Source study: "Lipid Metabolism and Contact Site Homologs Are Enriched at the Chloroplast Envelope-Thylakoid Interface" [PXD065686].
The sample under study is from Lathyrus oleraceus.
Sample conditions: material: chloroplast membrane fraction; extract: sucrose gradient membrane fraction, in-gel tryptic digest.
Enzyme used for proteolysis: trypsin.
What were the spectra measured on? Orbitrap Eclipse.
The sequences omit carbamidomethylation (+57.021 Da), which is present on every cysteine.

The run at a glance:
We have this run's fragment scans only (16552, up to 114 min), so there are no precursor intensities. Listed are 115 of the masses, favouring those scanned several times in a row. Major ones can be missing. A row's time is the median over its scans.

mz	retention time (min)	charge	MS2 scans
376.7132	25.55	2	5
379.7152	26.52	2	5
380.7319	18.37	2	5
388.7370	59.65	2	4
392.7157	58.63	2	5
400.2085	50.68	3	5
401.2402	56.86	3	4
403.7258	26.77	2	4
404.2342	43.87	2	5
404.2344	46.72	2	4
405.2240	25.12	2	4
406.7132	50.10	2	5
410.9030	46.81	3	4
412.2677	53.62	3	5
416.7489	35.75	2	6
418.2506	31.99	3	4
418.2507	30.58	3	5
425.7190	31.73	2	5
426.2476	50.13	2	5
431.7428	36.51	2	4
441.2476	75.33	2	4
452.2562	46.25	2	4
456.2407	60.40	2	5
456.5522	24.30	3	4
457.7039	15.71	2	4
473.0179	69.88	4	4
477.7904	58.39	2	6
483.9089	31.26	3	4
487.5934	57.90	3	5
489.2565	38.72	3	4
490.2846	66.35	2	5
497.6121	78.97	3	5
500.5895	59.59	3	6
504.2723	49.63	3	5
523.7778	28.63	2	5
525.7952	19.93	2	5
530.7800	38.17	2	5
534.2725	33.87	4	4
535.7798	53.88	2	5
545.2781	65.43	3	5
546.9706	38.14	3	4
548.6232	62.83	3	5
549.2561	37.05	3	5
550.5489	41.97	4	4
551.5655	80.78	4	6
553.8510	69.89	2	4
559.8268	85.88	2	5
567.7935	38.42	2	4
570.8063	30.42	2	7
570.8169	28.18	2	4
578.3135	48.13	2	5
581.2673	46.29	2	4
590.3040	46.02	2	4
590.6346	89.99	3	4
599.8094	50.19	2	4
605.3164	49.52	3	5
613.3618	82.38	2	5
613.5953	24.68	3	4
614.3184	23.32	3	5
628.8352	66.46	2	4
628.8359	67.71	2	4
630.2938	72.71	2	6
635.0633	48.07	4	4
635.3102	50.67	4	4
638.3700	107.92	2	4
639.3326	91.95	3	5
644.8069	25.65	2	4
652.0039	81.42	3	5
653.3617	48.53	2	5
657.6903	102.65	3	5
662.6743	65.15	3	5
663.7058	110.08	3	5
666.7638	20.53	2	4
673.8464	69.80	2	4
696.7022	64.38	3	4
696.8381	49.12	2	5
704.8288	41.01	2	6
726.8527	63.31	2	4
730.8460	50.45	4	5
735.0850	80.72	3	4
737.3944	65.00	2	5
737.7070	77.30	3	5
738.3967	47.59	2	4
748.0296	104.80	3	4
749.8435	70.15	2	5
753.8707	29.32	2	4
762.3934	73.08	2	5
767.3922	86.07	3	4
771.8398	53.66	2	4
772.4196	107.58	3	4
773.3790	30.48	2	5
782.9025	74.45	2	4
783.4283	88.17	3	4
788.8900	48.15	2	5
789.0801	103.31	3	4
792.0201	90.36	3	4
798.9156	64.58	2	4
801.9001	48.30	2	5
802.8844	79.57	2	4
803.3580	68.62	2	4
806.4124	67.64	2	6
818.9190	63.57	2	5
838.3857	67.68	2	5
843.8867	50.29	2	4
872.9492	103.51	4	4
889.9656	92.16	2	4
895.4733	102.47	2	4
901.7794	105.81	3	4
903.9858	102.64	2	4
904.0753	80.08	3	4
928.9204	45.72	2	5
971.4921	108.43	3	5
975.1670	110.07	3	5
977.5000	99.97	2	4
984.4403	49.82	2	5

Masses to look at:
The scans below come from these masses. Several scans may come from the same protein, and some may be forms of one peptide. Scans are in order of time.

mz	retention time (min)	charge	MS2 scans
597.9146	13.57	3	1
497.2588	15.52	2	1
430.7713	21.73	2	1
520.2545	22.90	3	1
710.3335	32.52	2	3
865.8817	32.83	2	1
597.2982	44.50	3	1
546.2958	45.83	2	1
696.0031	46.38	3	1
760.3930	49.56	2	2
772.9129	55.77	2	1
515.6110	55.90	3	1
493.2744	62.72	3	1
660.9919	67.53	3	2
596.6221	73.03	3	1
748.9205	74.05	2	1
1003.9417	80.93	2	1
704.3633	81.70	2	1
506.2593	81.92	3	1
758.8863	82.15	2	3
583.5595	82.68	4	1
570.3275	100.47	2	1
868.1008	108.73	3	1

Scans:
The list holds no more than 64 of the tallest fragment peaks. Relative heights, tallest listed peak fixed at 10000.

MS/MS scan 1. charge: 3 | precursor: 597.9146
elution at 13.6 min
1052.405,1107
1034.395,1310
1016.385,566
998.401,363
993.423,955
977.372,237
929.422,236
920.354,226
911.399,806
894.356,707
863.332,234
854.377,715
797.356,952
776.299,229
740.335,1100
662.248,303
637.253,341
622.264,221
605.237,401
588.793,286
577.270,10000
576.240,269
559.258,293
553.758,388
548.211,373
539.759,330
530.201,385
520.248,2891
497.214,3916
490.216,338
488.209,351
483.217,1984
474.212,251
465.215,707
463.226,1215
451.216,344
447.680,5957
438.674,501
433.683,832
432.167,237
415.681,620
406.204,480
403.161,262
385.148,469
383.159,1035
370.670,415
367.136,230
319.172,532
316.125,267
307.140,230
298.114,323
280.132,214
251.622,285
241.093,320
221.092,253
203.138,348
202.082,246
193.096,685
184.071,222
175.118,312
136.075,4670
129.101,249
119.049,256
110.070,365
Fragment matches:
- 136.08: imm. Y
- 175.12: y1
- 184.07: b3-H2O
- 193.10: int(YG-CO)
- 202.08: b3
- 221.09: int(YG)
- 241.09: b4-H2O
- 251.62: y6-H2O^2
- 280.13: y7-H2O^2
- 298.11: b5-H2O
- 316.13: b5
- 319.17: y3
- 370.67: y8^2
- 385.15: b6-H2O
- 403.16: b6
- 406.20: y4
- 463.23: y5
- 520.25: y6
- 548.21: b7-H2O
- 559.26: y7-H2O
- 576.24: y15-H2O^2
- 577.27: y7
- 605.24: b8-H2O
- 662.25: b9-H2O
- 740.34: y8
- 776.30: b11-H2O
- 797.36: y9
- 854.38: y10
- 863.33: b12-H2O
- 911.40: y11
- 920.35: b13-H2O
- 977.37: b14-H2O
- 1034.40: b15-H2O
- 1052.41: b15
Plausible peptides:
* GGSGGSYGGGGSGGGYGGGSGSR	firm, 99%
Probable co-eluting peptide: HSQHM(+15.99)QEVIA [z=2] - y2 203.14, b4 490.22, b5 637.25, b7 894.36, b8 993.42

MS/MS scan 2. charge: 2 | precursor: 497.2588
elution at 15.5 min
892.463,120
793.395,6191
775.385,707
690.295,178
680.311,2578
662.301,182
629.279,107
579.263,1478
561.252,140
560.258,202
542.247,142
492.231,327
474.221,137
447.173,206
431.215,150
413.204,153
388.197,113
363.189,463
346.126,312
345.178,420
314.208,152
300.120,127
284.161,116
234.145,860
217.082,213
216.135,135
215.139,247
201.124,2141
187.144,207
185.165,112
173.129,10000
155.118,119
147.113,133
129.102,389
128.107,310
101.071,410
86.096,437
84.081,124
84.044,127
Fragment matches:
- 84.04: imm. E-H2O
- 84.08: imm. K-NH3
- 86.10: imm. L/I
- 129.10: y1-H2O
- 147.11: y1
- 173.13: a2
- 187.14: int(LT-CO)
- 201.12: b2
- 215.14: int(LT)
- 216.14: y2-H2O
- 217.08: int(SE)
- 234.15: y2
- 314.21: b3
- 345.18: y3-H2O
- 346.13: int(SEE)
- 363.19: y3
- 388.20: y7-H2O^2
- 431.22: int(LTSE)
- 447.17: int(TSEE)
- 474.22: y4-H2O
- 492.23: y4
- 561.25: y5-H2O
- 579.26: y5
- 662.30: y6-H2O
- 680.31: y6
- 775.39: y7-H2O
- 793.40: y7
- 892.46: y8
Plausible peptides:
* TVLTSEESK	firm, 99%

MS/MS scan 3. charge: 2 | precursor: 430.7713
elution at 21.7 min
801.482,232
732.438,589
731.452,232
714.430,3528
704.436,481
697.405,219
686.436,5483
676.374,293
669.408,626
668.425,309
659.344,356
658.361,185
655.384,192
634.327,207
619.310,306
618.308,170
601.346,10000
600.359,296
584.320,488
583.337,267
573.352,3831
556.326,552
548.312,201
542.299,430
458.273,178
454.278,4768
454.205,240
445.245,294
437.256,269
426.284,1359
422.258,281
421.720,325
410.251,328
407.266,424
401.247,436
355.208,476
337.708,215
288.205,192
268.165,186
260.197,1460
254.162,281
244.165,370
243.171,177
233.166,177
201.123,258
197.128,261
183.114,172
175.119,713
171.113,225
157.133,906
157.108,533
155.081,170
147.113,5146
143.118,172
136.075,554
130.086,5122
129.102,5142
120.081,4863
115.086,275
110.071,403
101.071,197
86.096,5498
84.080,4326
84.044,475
Fragment matches:
- 84.08: imm. K-NH3
- 86.10: imm. L/I
- 120.08: imm. F
- 129.10: y1-H2O
- 130.09: y1-NH3
- 147.11: y1
- 183.11: int(TV-H2O)
- 201.12: int(TV)
- 243.17: y2-NH3
- 254.16: b2
- 260.20: y2
- 355.21: b3
- 407.27: y3
- 422.26: parent-NH3^2
- 426.28: a4
- 445.25: int(PTVF)
- 454.28: b4
- 573.35: a5
- 583.34: b5-H2O
- 584.32: b5-NH3
- 601.35: b5
- 686.44: a6
- 697.41: b6-NH3
- 704.44: y6
- 714.43: b6
Plausible peptides:
* RPTVFLK	firm, 99%

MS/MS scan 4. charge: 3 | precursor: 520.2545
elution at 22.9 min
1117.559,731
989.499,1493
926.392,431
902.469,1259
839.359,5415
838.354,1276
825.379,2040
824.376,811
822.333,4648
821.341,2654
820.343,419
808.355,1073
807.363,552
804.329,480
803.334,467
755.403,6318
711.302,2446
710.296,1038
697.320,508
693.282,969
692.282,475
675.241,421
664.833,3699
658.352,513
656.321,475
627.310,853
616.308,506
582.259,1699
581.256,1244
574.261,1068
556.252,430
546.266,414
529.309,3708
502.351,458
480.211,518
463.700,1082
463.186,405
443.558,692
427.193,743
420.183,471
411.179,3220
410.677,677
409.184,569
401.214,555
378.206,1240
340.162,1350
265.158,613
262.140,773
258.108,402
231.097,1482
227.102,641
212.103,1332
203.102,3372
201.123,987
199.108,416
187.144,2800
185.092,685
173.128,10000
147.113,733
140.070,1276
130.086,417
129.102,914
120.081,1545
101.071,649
Fragment matches: no ion series assigned
Plausible peptides: no reliable match

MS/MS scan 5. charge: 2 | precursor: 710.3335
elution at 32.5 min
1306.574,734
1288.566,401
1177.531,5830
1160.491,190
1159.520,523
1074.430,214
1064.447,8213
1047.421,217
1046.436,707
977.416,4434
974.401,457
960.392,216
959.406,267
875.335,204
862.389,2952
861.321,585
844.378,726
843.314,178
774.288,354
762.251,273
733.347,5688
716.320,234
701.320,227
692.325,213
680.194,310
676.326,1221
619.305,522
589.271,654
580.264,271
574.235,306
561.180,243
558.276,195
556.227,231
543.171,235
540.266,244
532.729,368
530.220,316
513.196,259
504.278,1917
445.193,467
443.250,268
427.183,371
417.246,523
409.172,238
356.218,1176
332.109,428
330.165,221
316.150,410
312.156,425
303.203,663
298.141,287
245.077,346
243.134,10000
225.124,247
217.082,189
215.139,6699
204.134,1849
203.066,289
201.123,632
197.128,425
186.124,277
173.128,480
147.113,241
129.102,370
Fragment matches:
- 129.10: y1-H2O
- 147.11: y1
- 173.13: int(LS-CO)
- 186.12: y2-H2O
- 201.12: int(LS)
- 203.07: int(SD)
- 204.13: y2
- 215.14: a2
- 217.08: int(DE-CO)
- 225.12: b2-H2O
- 243.13: b2
- 245.08: int(DE)
- 298.14: int(LSD-H2O)
- 303.20: y3
- 312.16: int(ELS-H2O)
- 316.15: int(LSD)
- 330.17: int(ELS)
- 332.11: int(SDE)
- 356.22: b3
- 417.25: y4
- 443.25: b4
- 445.19: int(ELSD)
- 504.28: y5
- 532.73: y11^2
- 540.27: b5-H2O
- 558.28: b5
- 580.26: y12-H2O^2
- 589.27: y12^2
- 619.31: y6
- 676.33: y7
- 716.32: y8-NH3
- 733.35: y8
- 844.38: y9-H2O
- 862.39: y9
- 959.41: y10-H2O
- 960.39: y10-NH3
- 977.42: y10
- 1046.44: y11-H2O
- 1047.42: y11-NH3
- 1064.45: y11
- 1159.52: y12-H2O
- 1177.53: y12
- 1288.57: y13-H2O
- 1306.57: y13
Plausible peptides:
* IELSDEGGDSNVGK	firm, 99%

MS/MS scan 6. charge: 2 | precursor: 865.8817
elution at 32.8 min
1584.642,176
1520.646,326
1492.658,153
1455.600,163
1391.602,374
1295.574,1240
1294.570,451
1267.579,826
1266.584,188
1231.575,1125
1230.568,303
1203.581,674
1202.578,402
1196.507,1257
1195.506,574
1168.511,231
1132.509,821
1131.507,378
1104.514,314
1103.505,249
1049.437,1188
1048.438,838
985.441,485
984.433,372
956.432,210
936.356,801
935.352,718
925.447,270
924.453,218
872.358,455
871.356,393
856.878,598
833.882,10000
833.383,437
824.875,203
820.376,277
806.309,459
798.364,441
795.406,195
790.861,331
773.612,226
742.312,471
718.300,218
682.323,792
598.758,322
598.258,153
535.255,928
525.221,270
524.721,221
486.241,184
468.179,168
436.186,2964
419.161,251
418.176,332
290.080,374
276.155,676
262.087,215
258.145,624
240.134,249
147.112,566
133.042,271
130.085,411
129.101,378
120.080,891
Fragment matches: no ion series assigned
Plausible peptides: none found
A peptide near this m/z would explain some peaks: GREM(+15.99)NSDEIFVCEK [z=2] - y1 147.11, y2 276.16, y3 436.19, y4 535.26, y5 682.32, y6 795.41, b7 806.31, y7 924.45, b8 935.35, b9 1048.44, b10 1195.51, b11 1294.57

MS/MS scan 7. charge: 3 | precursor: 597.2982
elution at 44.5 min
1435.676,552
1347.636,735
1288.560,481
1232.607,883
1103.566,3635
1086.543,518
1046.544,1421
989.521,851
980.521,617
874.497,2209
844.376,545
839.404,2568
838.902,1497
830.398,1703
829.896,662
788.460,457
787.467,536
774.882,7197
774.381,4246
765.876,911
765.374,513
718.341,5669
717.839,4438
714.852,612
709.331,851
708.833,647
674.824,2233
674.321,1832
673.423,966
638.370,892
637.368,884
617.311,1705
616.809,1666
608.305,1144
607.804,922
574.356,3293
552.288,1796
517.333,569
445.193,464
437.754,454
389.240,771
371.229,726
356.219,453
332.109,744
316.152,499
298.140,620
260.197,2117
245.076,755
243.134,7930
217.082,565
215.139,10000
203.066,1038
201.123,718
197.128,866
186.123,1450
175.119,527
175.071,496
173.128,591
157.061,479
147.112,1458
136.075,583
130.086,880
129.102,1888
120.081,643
Relative to scan 5, this peptide measures about 370.22 Da heavier. The peaks in common include scan 5's b2, b3 and y1. Shifted by that mass: scan 5's y2 to 574.36 (y5 here), y3 to 673.42 (y6 here), y4 to 787.47 (y7 here), y5 to 874.50 (y8 here), y6 to 989.52 (y9 here).
Fragment matches:
- 129.10: y1-H2O
- 130.09: y1-NH3
- 147.11: y1
- 173.13: int(LS-CO)
- 175.07: int(SD-CO)
- 186.12: int(GK)
- 201.12: int(LS)
- 203.07: int(SD)
- 215.14: a2
- 217.08: int(DE-CO)
- 243.13: b2
- 245.08: int(DE)
- 260.20: y2
- 298.14: int(LSD-H2O)
- 316.15: int(LSD)
- 332.11: int(SDE)
- 356.22: b3
- 371.23: y3-H2O
- 389.24: y3
- 437.75: y8^2
- 445.19: int(ELSD)
- 517.33: y4
- 552.29: y11^2
- 574.36: y5
- 607.80: y12-H2O^2
- 608.31: y12-H2O^2 M+1
- 616.81: y12^2
- 617.31: y12^2 M+1
- 673.42: y6
- 674.32: y13^2
- 674.82: y13^2 M+1
- 708.83: y14-H2O^2
- 709.33: y14-NH3^2
- 717.84: y14^2
- 718.34: y14^2 M+1
- 765.37: y15-H2O^2
- 765.88: y15-NH3^2
- 774.38: y15^2
- 774.88: y15^2 M+1
- 787.47: y7
- 829.90: y16-H2O^2
- 830.40: y16-NH3^2
- 838.90: y16^2
- 839.40: y16^2 M+1
- 874.50: y8
- 989.52: y9
- 1046.54: y10
- 1086.54: y11-NH3
- 1103.57: y11
- 1232.61: y12
- 1347.64: y13
Plausible peptides:
* IELSDEGGDSNVGKELK	firm, 99%

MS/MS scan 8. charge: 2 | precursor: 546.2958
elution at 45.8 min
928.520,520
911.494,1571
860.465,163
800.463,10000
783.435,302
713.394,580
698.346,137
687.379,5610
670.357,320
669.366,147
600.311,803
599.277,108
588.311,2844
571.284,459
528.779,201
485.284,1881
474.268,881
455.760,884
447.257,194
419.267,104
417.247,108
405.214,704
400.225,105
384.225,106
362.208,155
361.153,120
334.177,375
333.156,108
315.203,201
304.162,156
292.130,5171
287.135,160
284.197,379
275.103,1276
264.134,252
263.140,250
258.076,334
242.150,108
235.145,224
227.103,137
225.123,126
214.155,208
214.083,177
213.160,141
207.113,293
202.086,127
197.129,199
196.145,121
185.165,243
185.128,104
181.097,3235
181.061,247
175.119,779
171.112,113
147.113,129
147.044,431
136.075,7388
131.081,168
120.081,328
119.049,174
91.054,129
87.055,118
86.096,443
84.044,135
Fragment matches:
- 84.04: imm. E-H2O
- 86.10: imm. L/I
- 87.06: imm. N
- 136.08: imm. Y
- 171.11: int(GL)
- 175.12: y1
- 185.17: int(IV-CO)
- 213.16: int(IV)
- 214.16: int(QI-CO)
- 242.15: int(QI)
- 264.13: a2
- 275.10: b2-NH3
- 287.14: y2-NH3
- 292.13: b2
- 304.16: y2
- 384.23: int(IVNG)
- 405.21: b3
- 417.25: y3
- 455.76: y8-H2O^2
- 474.27: y4
- 571.28: y5-NH3
- 588.31: y5
- 600.31: b5-H2O
- 669.37: y6-H2O
- 670.36: y6-NH3
- 687.38: y6
- 783.44: y7-NH3
- 800.46: y7
- 911.49: y8-NH3
- 928.52: y8
Plausible peptides:
* YQIVNGLER	firm, 99%

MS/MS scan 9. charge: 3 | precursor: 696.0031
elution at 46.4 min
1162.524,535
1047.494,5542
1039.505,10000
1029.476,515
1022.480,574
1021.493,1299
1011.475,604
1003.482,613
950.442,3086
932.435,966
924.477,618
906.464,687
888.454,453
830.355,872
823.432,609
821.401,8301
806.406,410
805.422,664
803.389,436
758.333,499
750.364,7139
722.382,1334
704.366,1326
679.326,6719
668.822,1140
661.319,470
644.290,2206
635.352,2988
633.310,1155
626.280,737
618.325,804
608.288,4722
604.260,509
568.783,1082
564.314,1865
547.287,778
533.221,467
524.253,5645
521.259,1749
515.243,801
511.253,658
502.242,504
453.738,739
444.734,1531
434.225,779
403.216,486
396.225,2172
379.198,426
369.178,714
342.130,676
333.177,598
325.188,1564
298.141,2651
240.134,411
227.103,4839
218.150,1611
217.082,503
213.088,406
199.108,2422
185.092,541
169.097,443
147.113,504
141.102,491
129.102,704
Fragment matches:
- 129.10: y1-H2O
- 141.10: a2
- 147.11: y1
- 169.10: b2
- 185.09: int(DP-CO)
- 199.11: int(PE-CO)
- 213.09: int(DP)
- 217.08: int(TD)
- 218.15: y2
- 227.10: int(PE)
- 240.13: int(PAA)
- 298.14: int(PEA)
- 325.19: int(PLN)
- 333.18: y3
- 342.13: int(DPE)
- 369.18: int(PEAA)
- 379.20: b4-NH3
- 396.23: b4
- 434.23: y4
- 515.24: y11-H2O^2
- 521.26: y5
- 524.25: y11^2
- 547.29: b6-NH3
- 564.31: b6
- 608.29: y6
- 618.33: b7-NH3
- 635.35: b7
- 661.32: y7-H2O
- 679.33: y7
- 704.37: b8-H2O
- 722.38: b8
- 750.36: y8
- 803.39: y9-H2O
- 805.42: b9-H2O
- 806.41: b9-NH3
- 821.40: y9
- 823.43: b9
- 906.46: b10-H2O
- 924.48: b10
- 932.44: y10-H2O
- 950.44: y10
- 1021.49: b11-H2O
- 1022.48: b11-NH3
- 1029.48: y11-H2O
- 1039.51: b11
- 1047.49: y11
- 1162.52: y12
Plausible peptides:
* APLNPAASTTDPEAAASSTDAK	firm, 98%

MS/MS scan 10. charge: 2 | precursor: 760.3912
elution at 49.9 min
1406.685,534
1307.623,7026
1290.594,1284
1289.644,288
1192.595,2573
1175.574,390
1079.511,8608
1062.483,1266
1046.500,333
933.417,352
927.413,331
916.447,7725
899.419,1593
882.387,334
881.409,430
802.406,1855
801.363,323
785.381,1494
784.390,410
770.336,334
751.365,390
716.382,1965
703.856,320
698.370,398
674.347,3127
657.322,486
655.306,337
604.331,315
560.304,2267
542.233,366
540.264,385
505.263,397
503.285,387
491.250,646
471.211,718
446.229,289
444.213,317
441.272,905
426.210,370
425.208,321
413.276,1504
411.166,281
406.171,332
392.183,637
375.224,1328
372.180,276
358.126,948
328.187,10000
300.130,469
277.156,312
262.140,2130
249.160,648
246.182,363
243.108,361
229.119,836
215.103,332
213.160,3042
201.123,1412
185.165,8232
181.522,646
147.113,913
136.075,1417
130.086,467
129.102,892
Fragment matches:
- 129.10: y1-H2O
- 130.09: y1-NH3
- 136.08: imm. Y
- 147.11: y1
- 185.17: a2
- 201.12: int(DL-CO)
- 213.16: b2
- 215.10: int(VD)
- 229.12: int(DL)
- 243.11: int(NQ)
- 249.16: int(LY-CO)
- 262.14: y2
- 277.16: int(LY)
- 300.13: int(QNG)
- 328.19: b3
- 375.22: y3
- 392.18: int(DLY)
- 406.17: int(YNQ)
- 413.28: a4
- 441.27: b4
- 491.25: int(VDLY)
- 503.29: y4
- 540.26: y9^2
- 560.30: y5
- 604.33: b5
- 657.32: y6-NH3
- 674.35: y6
- 703.86: y12^2
- 784.39: y7-H2O
- 785.38: y7-NH3
- 802.41: y7
- 899.42: y8-NH3
- 916.45: y8
- 1062.48: y9-NH3
- 1079.51: y9
- 1175.57: y10-NH3
- 1192.60: y10
- 1290.59: y11-NH3
- 1307.62: y11
- 1406.69: y12
Plausible peptides:
* IVDLYNQNGQIDK	firm, 99%

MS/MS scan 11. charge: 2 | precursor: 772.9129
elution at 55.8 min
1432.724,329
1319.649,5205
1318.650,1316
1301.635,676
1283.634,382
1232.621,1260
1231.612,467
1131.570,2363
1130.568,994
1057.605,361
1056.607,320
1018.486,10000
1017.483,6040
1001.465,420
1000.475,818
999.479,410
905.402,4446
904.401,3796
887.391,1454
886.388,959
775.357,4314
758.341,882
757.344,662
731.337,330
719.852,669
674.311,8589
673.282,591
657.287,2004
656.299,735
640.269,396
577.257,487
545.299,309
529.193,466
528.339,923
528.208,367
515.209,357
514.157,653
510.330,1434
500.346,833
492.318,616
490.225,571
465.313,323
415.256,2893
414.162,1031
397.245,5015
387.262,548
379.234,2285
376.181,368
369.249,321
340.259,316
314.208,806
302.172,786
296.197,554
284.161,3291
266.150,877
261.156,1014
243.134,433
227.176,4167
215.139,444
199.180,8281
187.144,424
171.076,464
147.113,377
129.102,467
Fragment matches:
- 129.10: y1-H2O
- 147.11: y1
- 187.14: int(TI-CO)
- 199.18: a2
- 215.14: int(TI)
- 227.18: b2
- 243.13: int(IE)
- 261.16: y2
- 284.16: int(IST-H2O)
- 296.20: b3-H2O
- 302.17: int(IST)
- 314.21: b3
- 376.18: y3
- 387.26: a4
- 397.25: b4-H2O
- 414.16: int(PSND)
- 415.26: b4
- 490.23: y4
- 500.35: a5
- 510.33: b5-H2O
- 528.21: int(PSNDN)
- 528.34: b5
- 577.26: y5
- 656.30: y6-H2O
- 657.29: y6-NH3
- 674.31: y6
- 757.34: y7-H2O
- 775.36: y7
- 886.39: y8-H2O
- 904.40: y8
- 999.48: y9-H2O
- 1017.48: y9
- 1130.57: y10
- 1231.61: y11
- 1318.65: y12
Plausible peptides:
* IISTIIETPSNDNK	firm, 99%

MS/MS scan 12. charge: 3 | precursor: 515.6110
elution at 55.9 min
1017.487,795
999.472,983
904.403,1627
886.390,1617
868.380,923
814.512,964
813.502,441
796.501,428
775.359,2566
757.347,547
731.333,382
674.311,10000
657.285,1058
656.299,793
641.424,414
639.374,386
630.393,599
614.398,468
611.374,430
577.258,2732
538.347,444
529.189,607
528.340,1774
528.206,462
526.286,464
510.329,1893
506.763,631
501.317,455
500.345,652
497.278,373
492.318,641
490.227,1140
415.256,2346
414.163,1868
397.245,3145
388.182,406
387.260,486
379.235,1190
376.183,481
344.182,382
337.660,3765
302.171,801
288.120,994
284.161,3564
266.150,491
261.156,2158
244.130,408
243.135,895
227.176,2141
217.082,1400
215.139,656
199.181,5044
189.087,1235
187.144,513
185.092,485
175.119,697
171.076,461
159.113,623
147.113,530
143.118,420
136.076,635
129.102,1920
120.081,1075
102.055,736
Same neutral mass as scan 11, at another charge and at about the same time. Recurring here: scan 11's y2, y3, y4, y5, y6, y7, y8 and y9.
Fragment matches:
- 102.06: imm. E
- 129.10: y1-H2O
- 147.11: y1
- 171.08: int(ST-H2O)
- 185.09: int(PS)
- 187.14: int(TI-CO)
- 189.09: int(ST)
- 199.18: a2
- 215.14: int(TI)
- 227.18: b2
- 243.14: int(IE)
- 244.13: y2-NH3
- 261.16: y2
- 284.16: int(IST-H2O)
- 302.17: int(IST)
- 337.66: y6^2
- 344.18: int(IET)
- 376.18: y3
- 387.26: a4
- 388.18: y7^2
- 397.25: b4-H2O
- 414.16: int(PSND)
- 415.26: b4
- 490.23: y4
- 500.35: a5
- 510.33: b5-H2O
- 528.21: int(PSNDN)
- 528.34: b5
- 577.26: y5
- 641.42: b6
- 656.30: y6-H2O
- 657.29: y6-NH3
- 674.31: y6
- 757.35: y7-H2O
- 775.36: y7
- 886.39: y8-H2O
- 904.40: y8
- 999.47: y9-H2O
- 1017.49: y9
Plausible peptides:
* IISTIIETPSNDNK	firm, 99%

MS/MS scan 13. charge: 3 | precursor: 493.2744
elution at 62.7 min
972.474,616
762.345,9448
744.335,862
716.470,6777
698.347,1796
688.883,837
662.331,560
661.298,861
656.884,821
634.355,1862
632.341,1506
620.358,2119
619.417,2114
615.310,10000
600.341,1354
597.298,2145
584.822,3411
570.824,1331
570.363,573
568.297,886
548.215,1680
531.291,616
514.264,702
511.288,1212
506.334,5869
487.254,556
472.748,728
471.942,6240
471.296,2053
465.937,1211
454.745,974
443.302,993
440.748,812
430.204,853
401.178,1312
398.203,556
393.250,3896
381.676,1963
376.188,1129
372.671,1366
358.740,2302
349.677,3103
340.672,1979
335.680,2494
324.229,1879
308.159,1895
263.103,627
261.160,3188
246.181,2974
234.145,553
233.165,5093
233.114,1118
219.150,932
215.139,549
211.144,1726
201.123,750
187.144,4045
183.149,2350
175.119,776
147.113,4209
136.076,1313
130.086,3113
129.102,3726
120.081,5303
Fragment matches:
- 120.08: imm. F
- 129.10: y1-H2O
- 130.09: y1-NH3
- 147.11: y1
- 183.15: int(PL-CO)
- 187.14: a2
- 211.14: int(PL)
- 215.14: b2
- 233.17: int(IF-CO)
- 246.18: y2
- 261.16: int(IF)
- 308.16: b5^2
- 324.23: int(PLI)
- 358.74: y6^2
- 372.67: b6-H2O^2
- 381.68: b6^2
- 393.25: y3
- 401.18: int(RED)
- 430.20: b7^2
- 471.30: int(PLIF)
- 471.94: parent-CH4SO^3
- 506.33: y4
- 514.26: int(LRED)
- 548.22: int(REDM(+15.99))
- 570.36: int(PLIFV)
- 597.30: b5-H2O
- 600.34: y10-CH4SO^2
- 615.31: b5
- 619.42: y5
- 632.34: y10^2
- 656.88: y11-CH4SO^2
- 688.88: y11^2
- 698.35: b6-CH4SO
- 716.47: y6
- 744.34: b6-H2O
- 762.35: b6
- 972.47: b8
Plausible peptides:
* TLREDM(+15.99)PLIFVK	firm, 99%

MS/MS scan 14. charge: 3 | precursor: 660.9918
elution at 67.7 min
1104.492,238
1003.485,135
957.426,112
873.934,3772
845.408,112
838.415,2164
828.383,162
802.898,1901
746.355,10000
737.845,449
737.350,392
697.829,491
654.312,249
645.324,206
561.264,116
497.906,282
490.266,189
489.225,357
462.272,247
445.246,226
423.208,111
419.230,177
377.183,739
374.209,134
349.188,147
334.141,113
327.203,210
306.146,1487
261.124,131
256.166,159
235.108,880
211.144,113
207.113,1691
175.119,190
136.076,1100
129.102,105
Fragment matches:
- 136.08: imm. Y
- 175.12: y1
- 207.11: a2
- 211.14: int(LP)
- 235.11: b2
- 256.17: int(AAL)
- 306.15: b3
- 349.19: a4
- 377.18: b4
- 419.23: int(YAAL)
- 423.21: y7^2
- 462.27: a5
- 489.23: y4
- 490.27: b5
- 561.26: y9^2
- 645.32: y5
- 654.31: y11^2
- 697.83: y12^2
- 737.35: y13-H2O^2
- 737.85: y13-NH3^2
- 746.36: y13^2
- 802.90: y14^2
- 828.38: y7-NH3
- 838.42: y15^2
- 845.41: y7
- 873.93: y16^2
- 957.43: y8-NH3
- 1104.49: y9-NH3
Plausible peptides:
* AYAALPSSVFEAERPGCR	firm, 99%

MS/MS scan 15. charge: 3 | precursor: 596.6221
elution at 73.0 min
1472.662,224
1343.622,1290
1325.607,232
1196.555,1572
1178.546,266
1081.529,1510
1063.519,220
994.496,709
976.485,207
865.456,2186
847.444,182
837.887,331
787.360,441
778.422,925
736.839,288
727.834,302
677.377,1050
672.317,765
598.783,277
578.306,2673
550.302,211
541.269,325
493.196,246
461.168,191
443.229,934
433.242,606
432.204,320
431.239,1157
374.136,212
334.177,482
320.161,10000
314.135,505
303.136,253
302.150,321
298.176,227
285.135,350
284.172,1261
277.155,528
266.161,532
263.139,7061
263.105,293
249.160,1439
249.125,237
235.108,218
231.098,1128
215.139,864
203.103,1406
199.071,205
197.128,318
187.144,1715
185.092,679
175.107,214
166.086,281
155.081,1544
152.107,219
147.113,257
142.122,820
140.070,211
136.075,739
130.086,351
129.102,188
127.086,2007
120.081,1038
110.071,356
Fragment matches:
- 110.07: imm. H
- 120.08: imm. F
- 129.10: y1-H2O
- 130.09: y1-NH3
- 147.11: y1
- 175.11: int(TT-CO)
- 185.09: int(TT-H2O)
- 187.14: a2
- 197.13: b2-H2O
- 203.10: int(TT)
- 215.14: b2
- 231.10: int(TE)
- 235.11: int(FD-CO)
- 263.11: int(FD)
- 266.16: y2-H2O
- 284.17: y2
- 285.14: int(FH)
- 298.18: b3-H2O
- 431.24: y3
- 432.20: int(FFH)
- 493.20: int(TEFD)
- 541.27: y9^2
- 578.31: y4
- 598.78: y10^2
- 672.32: y11^2
- 677.38: y5
- 727.83: y12-H2O^2
- 736.84: y12^2
- 778.42: y6
- 787.36: y13^2
- 837.89: y14^2
- 847.44: y7-H2O
- 865.46: y7
- 976.49: y8-H2O
- 994.50: y8
- 1063.52: y9-H2O
- 1081.53: y9
- 1178.55: y10-H2O
- 1196.56: y10
- 1325.61: y11-H2O
- 1343.62: y11
- 1472.66: y12
Plausible peptides:
* ITTEFDSESTVFFHK	firm, 99%

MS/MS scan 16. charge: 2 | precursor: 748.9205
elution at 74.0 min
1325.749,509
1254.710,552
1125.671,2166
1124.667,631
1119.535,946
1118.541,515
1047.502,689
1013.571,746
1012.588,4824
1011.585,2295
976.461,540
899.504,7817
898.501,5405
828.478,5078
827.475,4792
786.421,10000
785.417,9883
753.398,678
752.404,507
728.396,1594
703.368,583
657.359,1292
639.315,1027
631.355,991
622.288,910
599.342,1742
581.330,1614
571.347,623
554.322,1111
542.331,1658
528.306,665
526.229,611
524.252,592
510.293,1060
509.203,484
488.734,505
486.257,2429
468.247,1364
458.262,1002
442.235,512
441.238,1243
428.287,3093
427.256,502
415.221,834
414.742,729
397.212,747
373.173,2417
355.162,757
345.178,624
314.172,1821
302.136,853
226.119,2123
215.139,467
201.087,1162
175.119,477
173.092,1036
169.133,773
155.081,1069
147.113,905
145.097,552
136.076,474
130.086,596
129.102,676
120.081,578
Fragment matches:
- 129.10: y1-H2O
- 130.09: y1-NH3
- 145.10: a2
- 147.11: y1
- 155.08: b2-H2O
- 173.09: b2
- 201.09: int(AE)
- 226.12: b3-H2O
- 302.14: int(TAE)
- 314.17: int(AEL)
- 345.18: a4
- 355.16: b4-H2O
- 373.17: b4
- 415.22: int(TAEL)
- 427.26: int(AELL)
- 428.29: y4
- 441.24: y9-NH3^2
- 458.26: a5
- 468.25: b5-H2O
- 486.26: b5
- 542.33: y5
- 554.32: y11-NH3^2
- 571.35: a6
- 581.33: b6-H2O
- 599.34: b6
- 657.36: y6
- 728.40: y7
- 785.42: y8
- 786.42: y8 M+1
- 898.50: y9
- 1011.59: y10
- 1124.67: y11
Plausible peptides:
* ATAELLLGADNPAIK	firm, 99%
Probable co-eluting peptide: RGM(+15.99)EVIDTGAALSVPVGGATLGR [z=3] - y1 175.12, y7 631.36, y9 827.48, y11 1013.57, y15 1325.75

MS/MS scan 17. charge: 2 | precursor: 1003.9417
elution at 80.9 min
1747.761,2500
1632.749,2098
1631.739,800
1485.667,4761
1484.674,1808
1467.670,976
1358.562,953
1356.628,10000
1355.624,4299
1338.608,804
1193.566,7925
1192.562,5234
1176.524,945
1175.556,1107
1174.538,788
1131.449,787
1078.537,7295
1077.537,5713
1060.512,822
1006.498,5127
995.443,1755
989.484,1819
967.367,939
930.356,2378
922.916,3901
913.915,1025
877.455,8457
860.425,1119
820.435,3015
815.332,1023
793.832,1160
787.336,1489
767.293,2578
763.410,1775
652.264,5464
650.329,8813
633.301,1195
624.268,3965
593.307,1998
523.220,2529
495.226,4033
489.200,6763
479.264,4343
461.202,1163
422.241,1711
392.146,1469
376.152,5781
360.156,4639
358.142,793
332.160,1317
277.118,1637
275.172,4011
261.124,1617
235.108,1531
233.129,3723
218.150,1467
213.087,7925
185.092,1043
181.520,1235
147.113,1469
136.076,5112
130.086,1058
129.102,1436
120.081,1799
Fragment matches:
- 120.08: imm. F
- 129.10: y1-H2O
- 130.09: y1-NH3
- 136.08: imm. Y
- 147.11: y1
- 185.09: int(PD-CO)
- 213.09: int(PD)
- 218.15: y2
- 233.13: a2
- 261.12: b2
- 275.17: y3
- 277.12: int(FE)
- 358.14: b3-H2O
- 360.16: int(PDF)
- 376.15: b3
- 392.15: int(DFE)
- 422.24: y4
- 479.26: y5
- 489.20: int(PDFE)
- 495.23: a4
- 523.22: b4
- 593.31: y6
- 624.27: a5
- 633.30: y7-NH3
- 650.33: y7
- 652.26: b5
- 763.41: y8
- 767.29: int(PDFEYD)
- 787.34: a6
- 815.33: b6
- 820.44: y9
- 860.43: y10-NH3
- 877.46: y10
- 930.36: b7
- 1006.50: y11
- 1060.51: y12-NH3
- 1077.54: y12
- 1078.54: y12 M+1
- 1192.56: y13
- 1338.61: y14-NH3
- 1355.62: y14
- 1484.67: y15
- 1631.74: y16
Plausible peptides:
* YPDFEYDAEGGIGNGFGAK	firm, 99%

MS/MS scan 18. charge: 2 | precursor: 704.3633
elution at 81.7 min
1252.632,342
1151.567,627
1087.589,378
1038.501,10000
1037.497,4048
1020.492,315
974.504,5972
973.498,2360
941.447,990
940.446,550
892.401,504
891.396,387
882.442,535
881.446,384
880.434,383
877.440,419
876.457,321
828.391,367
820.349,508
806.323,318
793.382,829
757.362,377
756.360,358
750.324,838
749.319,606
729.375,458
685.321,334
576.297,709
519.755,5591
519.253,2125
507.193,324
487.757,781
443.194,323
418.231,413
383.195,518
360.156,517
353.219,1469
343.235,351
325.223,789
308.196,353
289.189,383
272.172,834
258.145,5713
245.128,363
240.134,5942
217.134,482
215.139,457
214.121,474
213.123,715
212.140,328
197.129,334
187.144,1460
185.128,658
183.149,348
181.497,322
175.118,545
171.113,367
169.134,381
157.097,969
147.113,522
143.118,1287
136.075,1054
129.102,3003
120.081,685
Fragment matches:
- 120.08: imm. F
- 129.10: a2
- 147.11: y1
- 157.10: b2
- 240.13: b3-H2O
- 258.15: b3
- 289.19: y3
- 353.22: b4-H2O
- 360.16: int(PFD)
- 418.23: y4
- 507.19: int(PFDM(+15.99))
- 519.25: y9^2
- 729.38: y7-CH4SO
- 749.32: int(PFDM(+15.99)LE)
- 793.38: y7
- 940.45: y8
- 973.50: y9-CH4SO
- 1037.50: y9
Plausible peptides:
* GVTLPFDM(+15.99)LEAAK	firm, 99%

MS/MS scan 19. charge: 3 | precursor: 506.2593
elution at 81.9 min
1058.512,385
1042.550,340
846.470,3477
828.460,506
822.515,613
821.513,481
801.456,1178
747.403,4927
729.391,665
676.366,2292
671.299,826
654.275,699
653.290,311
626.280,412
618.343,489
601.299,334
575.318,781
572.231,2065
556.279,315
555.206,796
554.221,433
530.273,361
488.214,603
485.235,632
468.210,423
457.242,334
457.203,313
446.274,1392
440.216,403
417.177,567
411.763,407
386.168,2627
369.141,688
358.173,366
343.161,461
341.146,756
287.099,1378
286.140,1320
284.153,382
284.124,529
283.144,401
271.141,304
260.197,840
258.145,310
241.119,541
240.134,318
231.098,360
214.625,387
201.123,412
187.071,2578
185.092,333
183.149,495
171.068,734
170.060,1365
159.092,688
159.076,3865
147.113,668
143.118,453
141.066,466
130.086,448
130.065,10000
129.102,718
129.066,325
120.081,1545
Fragment matches:
- 129.10: y1-H2O
- 130.09: y1-NH3
- 147.11: y1
- 159.08: a2
- 159.09: imm. W
- 187.07: b2
- 231.10: int(TE)
- 258.15: a3
- 260.20: y2
- 271.14: int(VGN)
- 286.14: b3
- 287.10: int(GND)
- 343.16: b4
- 386.17: int(VGND)
- 417.18: int(TEW)
- 446.27: y3
- 457.20: b5
- 488.21: int(ATEW)
- 554.22: b6-H2O
- 555.21: b6-NH3
- 572.23: b6
- 575.32: y4
- 653.29: b7-H2O
- 654.28: b7-NH3
- 671.30: b7
- 676.37: y5
- 729.39: y6-H2O
- 747.40: y6
- 828.46: y7-H2O
- 846.47: y7
- 1042.55: y9-H2O
Plausible peptides:
* DAVGNDVVATEWLK	firm, 99%

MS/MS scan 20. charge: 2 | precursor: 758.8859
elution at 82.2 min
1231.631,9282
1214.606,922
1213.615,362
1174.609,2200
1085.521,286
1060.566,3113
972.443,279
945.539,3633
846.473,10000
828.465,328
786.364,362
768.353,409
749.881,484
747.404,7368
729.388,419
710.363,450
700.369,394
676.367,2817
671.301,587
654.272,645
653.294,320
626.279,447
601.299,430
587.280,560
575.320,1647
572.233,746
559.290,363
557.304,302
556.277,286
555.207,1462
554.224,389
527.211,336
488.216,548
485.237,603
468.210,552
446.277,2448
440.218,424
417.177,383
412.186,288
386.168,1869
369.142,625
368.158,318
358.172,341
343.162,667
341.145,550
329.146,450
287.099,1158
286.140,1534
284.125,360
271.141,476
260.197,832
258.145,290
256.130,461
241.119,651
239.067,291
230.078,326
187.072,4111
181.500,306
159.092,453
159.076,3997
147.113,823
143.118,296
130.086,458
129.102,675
Same neutral mass as scan 19, at another charge and at about the same time. Shared peaks include scan 19's b7, y1, y2, y3, y4, y5, y6 and y7.
Fragment matches:
- 129.10: y1-H2O
- 130.09: y1-NH3
- 147.11: y1
- 159.08: a2
- 159.09: imm. W
- 187.07: b2
- 230.08: int(ND)
- 258.15: a3
- 260.20: y2
- 271.14: int(VGN)
- 286.14: b3
- 287.10: int(GND)
- 329.15: int(NDV)
- 343.16: b4
- 386.17: int(VGND)
- 417.18: int(TEW)
- 446.28: y3
- 488.22: int(ATEW)
- 554.22: b6-H2O
- 555.21: b6-NH3
- 557.30: y4-H2O
- 572.23: b6
- 575.32: y4
- 653.29: b7-H2O
- 654.27: b7-NH3
- 671.30: b7
- 676.37: y5
- 729.39: y6-H2O
- 747.40: y6
- 749.88: parent-H2O^2
- 828.47: y7-H2O
- 846.47: y7
- 945.54: y8
- 1060.57: y9
- 1174.61: y10
- 1213.62: y11-H2O
- 1214.61: y11-NH3
- 1231.63: y11
Plausible peptides:
* DAVGNDVVATEWLK	firm, 99%

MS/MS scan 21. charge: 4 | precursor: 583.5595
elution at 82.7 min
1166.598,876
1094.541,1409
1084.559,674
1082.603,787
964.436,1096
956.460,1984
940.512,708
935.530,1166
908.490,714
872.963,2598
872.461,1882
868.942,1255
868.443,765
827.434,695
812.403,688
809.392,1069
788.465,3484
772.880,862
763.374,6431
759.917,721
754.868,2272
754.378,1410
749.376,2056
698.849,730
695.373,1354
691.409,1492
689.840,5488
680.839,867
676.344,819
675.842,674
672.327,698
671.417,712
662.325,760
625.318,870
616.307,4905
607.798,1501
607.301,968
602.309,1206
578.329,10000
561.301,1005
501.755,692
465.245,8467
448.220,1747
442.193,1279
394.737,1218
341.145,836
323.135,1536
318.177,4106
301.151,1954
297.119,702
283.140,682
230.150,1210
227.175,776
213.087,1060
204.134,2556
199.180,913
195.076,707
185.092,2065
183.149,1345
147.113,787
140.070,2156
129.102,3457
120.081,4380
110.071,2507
Fragment matches:
- 110.07: imm. H
- 120.08: imm. F
- 129.10: y1-H2O
- 147.11: y1
- 199.18: int(II-CO)
- 204.13: y2
- 213.09: b2-H2O
- 227.18: int(II)
- 230.15: int(TK)
- 301.15: y3-NH3
- 318.18: y3
- 341.15: b3-H2O
- 394.74: y7^2
- 442.19: b4-H2O
- 448.22: y4-NH3
- 465.25: y4
- 561.30: y5-NH3
- 578.33: y5
- 616.31: b11-H2O^2
- 625.32: b11^2
- 662.33: int(PEGQIH)
- 689.84: b12-H2O^2
- 691.41: y6
- 698.85: b12^2
- 763.37: b13-H2O^2
- 788.47: y7
- 812.40: b14-NH3^2
- 868.44: b15-H2O^2
- 868.94: b15-NH3^2
- 872.46: y15^2
- 872.96: y15^2 M+1
- 935.53: y8
- 1082.60: y9
- 1094.54: b10-H2O
Plausible peptides:
* ETQTKPEGQIHFFPIIFNGK	firm, 99%

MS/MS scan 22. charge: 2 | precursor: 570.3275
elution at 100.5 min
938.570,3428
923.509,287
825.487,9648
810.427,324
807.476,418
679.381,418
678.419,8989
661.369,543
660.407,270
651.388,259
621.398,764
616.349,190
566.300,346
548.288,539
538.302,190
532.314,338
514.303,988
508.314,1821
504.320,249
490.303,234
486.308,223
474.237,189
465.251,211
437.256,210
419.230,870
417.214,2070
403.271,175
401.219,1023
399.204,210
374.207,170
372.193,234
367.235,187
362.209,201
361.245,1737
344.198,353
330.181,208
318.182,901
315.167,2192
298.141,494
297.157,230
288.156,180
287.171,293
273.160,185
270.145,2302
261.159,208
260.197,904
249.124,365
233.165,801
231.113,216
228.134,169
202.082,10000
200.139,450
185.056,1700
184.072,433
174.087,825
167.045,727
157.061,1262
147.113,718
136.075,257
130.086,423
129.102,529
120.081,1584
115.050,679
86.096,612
Fragment matches:
- 86.10: imm. L/I
- 120.08: imm. F
- 129.10: y1-H2O
- 130.09: y1-NH3
- 147.11: y1
- 174.09: a2
- 184.07: b2-H2O
- 185.06: b2-NH3
- 200.14: int(NL-CO)
- 202.08: b2
- 228.13: int(NL)
- 231.11: int(FT-H2O)
- 233.17: int(LF-CO)
- 249.12: int(FT)
- 260.20: y2
- 261.16: int(LF)
- 287.17: a3
- 297.16: b3-H2O
- 298.14: b3-NH3
- 315.17: b3
- 318.18: int(LFG)
- 344.20: int(LFT-H2O)
- 361.25: y3
- 362.21: int(LFT)
- 419.23: int(GLFT)
- 465.25: int(FGLF)
- 490.30: y4-H2O
- 508.31: y4
- 621.40: y5
- 660.41: y6-H2O
- 678.42: y6
- 807.48: y7-H2O
- 825.49: y7
- 938.57: y8
Plausible peptides:
* SNLFGLFTLK	firm, 99%

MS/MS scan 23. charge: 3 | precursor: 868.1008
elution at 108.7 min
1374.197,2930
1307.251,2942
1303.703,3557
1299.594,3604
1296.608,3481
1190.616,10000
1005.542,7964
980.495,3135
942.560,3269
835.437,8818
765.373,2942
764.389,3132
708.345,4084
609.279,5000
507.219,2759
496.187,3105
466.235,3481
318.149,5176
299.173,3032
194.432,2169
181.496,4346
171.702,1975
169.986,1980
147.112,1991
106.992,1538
Fragment matches:
- 147.11: y1
- 299.17: int(IGQ)
- 318.15: b3
- 466.24: y4
- 609.28: b6
- 708.35: b7
- 764.39: y7
- 765.37: b8
- 835.44: y8
- 1005.54: y10
- 1190.62: y12
- 1299.59: b13
- 1303.70: y13
Plausible peptides:
* GIM(+15.99)YGAVGFGCGIIGQGIANAIM(+15.99)TAK	good, 90%

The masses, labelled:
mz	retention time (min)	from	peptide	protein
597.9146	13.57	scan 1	GGSGGSYGGGGSGGGYGGGSGSR	KRT9 of Homo sapiens (or a close relative), a contaminant
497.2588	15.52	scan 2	TVLTSEESK	Uncharacterized protein (A0A9D5GXH4)
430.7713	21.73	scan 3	RPTVFLK	Sister chromatid cohesion protein 1 (A0A9D4WI47)
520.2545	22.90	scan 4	unknown	-
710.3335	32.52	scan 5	IELSDEGGDSNVGK	Protein RETICULATA, chloroplastic (A0A9D4Y2F9)
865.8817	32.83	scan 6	unknown	-
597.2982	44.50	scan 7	IELSDEGGDSNVGKELK	Protein RETICULATA, chloroplastic (A0A9D4Y2F9)
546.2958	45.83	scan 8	YQIVNGLER	Protein RETICULATA, chloroplastic (A0A9D4Y2F9)
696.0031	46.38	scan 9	APLNPAASTTDPEAAASSTDAK	Uncharacterized protein (A0A9D5H0A1)
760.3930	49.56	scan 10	IVDLYNQNGQIDK	7-hydroxymethyl chlorophyll a reductase, chloroplastic (A0A9D4W8Y7)
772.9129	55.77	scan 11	IISTIIETPSNDNK	Uncharacterized protein (A0A9D5GXH4)
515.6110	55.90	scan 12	IISTIIETPSNDNK	Uncharacterized protein (A0A9D5GXH4)
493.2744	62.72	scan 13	TLREDM(+15.99)PLIFVK	Uncharacterized protein (A0A9D5AVB5)
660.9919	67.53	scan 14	AYAALPSSVFEAERPGCR	Protein RETICULATA, chloroplastic (A0A9D4Y2F9)
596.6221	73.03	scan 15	ITTEFDSESTVFFHK	OEP37
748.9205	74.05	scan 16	ATAELLLGADNPAIK	Aspartate aminotransferase (A0A9D4W2A0)
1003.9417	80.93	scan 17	YPDFEYDAEGGIGNGFGAK	Uncharacterized protein (A0A9D5GXH4)
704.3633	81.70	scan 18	GVTLPFDM(+15.99)LEAAK	Protein RETICULATA, chloroplastic (A0A9D4Y2F9)
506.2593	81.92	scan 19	DAVGNDVVATEWLK	petC
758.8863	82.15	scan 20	DAVGNDVVATEWLK	petC
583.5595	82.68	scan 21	ETQTKPEGQIHFFPIIFNGK	DUF3119 family protein (A0A9D4X9G4)
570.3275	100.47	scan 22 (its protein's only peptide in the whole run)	SNLFGLFTLK	Uncharacterized protein (A0A9D5B7F3) (rests on one peptide)
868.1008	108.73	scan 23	GIM(+15.99)YGAVGFGCGIIGQGIANAIM(+15.99)TAK	Protein RETICULATA, chloroplastic (A0A9D4Y2F9)

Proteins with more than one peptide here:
- Scans 2, 11, 12 and 17: 3 peptides of Uncharacterized protein (KIW84_013052, A0A9D5GXH4). These scans cover residues 43-56, 75-93 and 178-186 of its 240 residues.
- Scans 5, 7, 8, 14, 18 and 23: 6 peptides of Protein RETICULATA, chloroplastic (KIW84_034296, A0A9D4Y2F9). These scans cover residues 89-105, 177-189, 305-322, 336-361 and 395-403 of its 447 residues.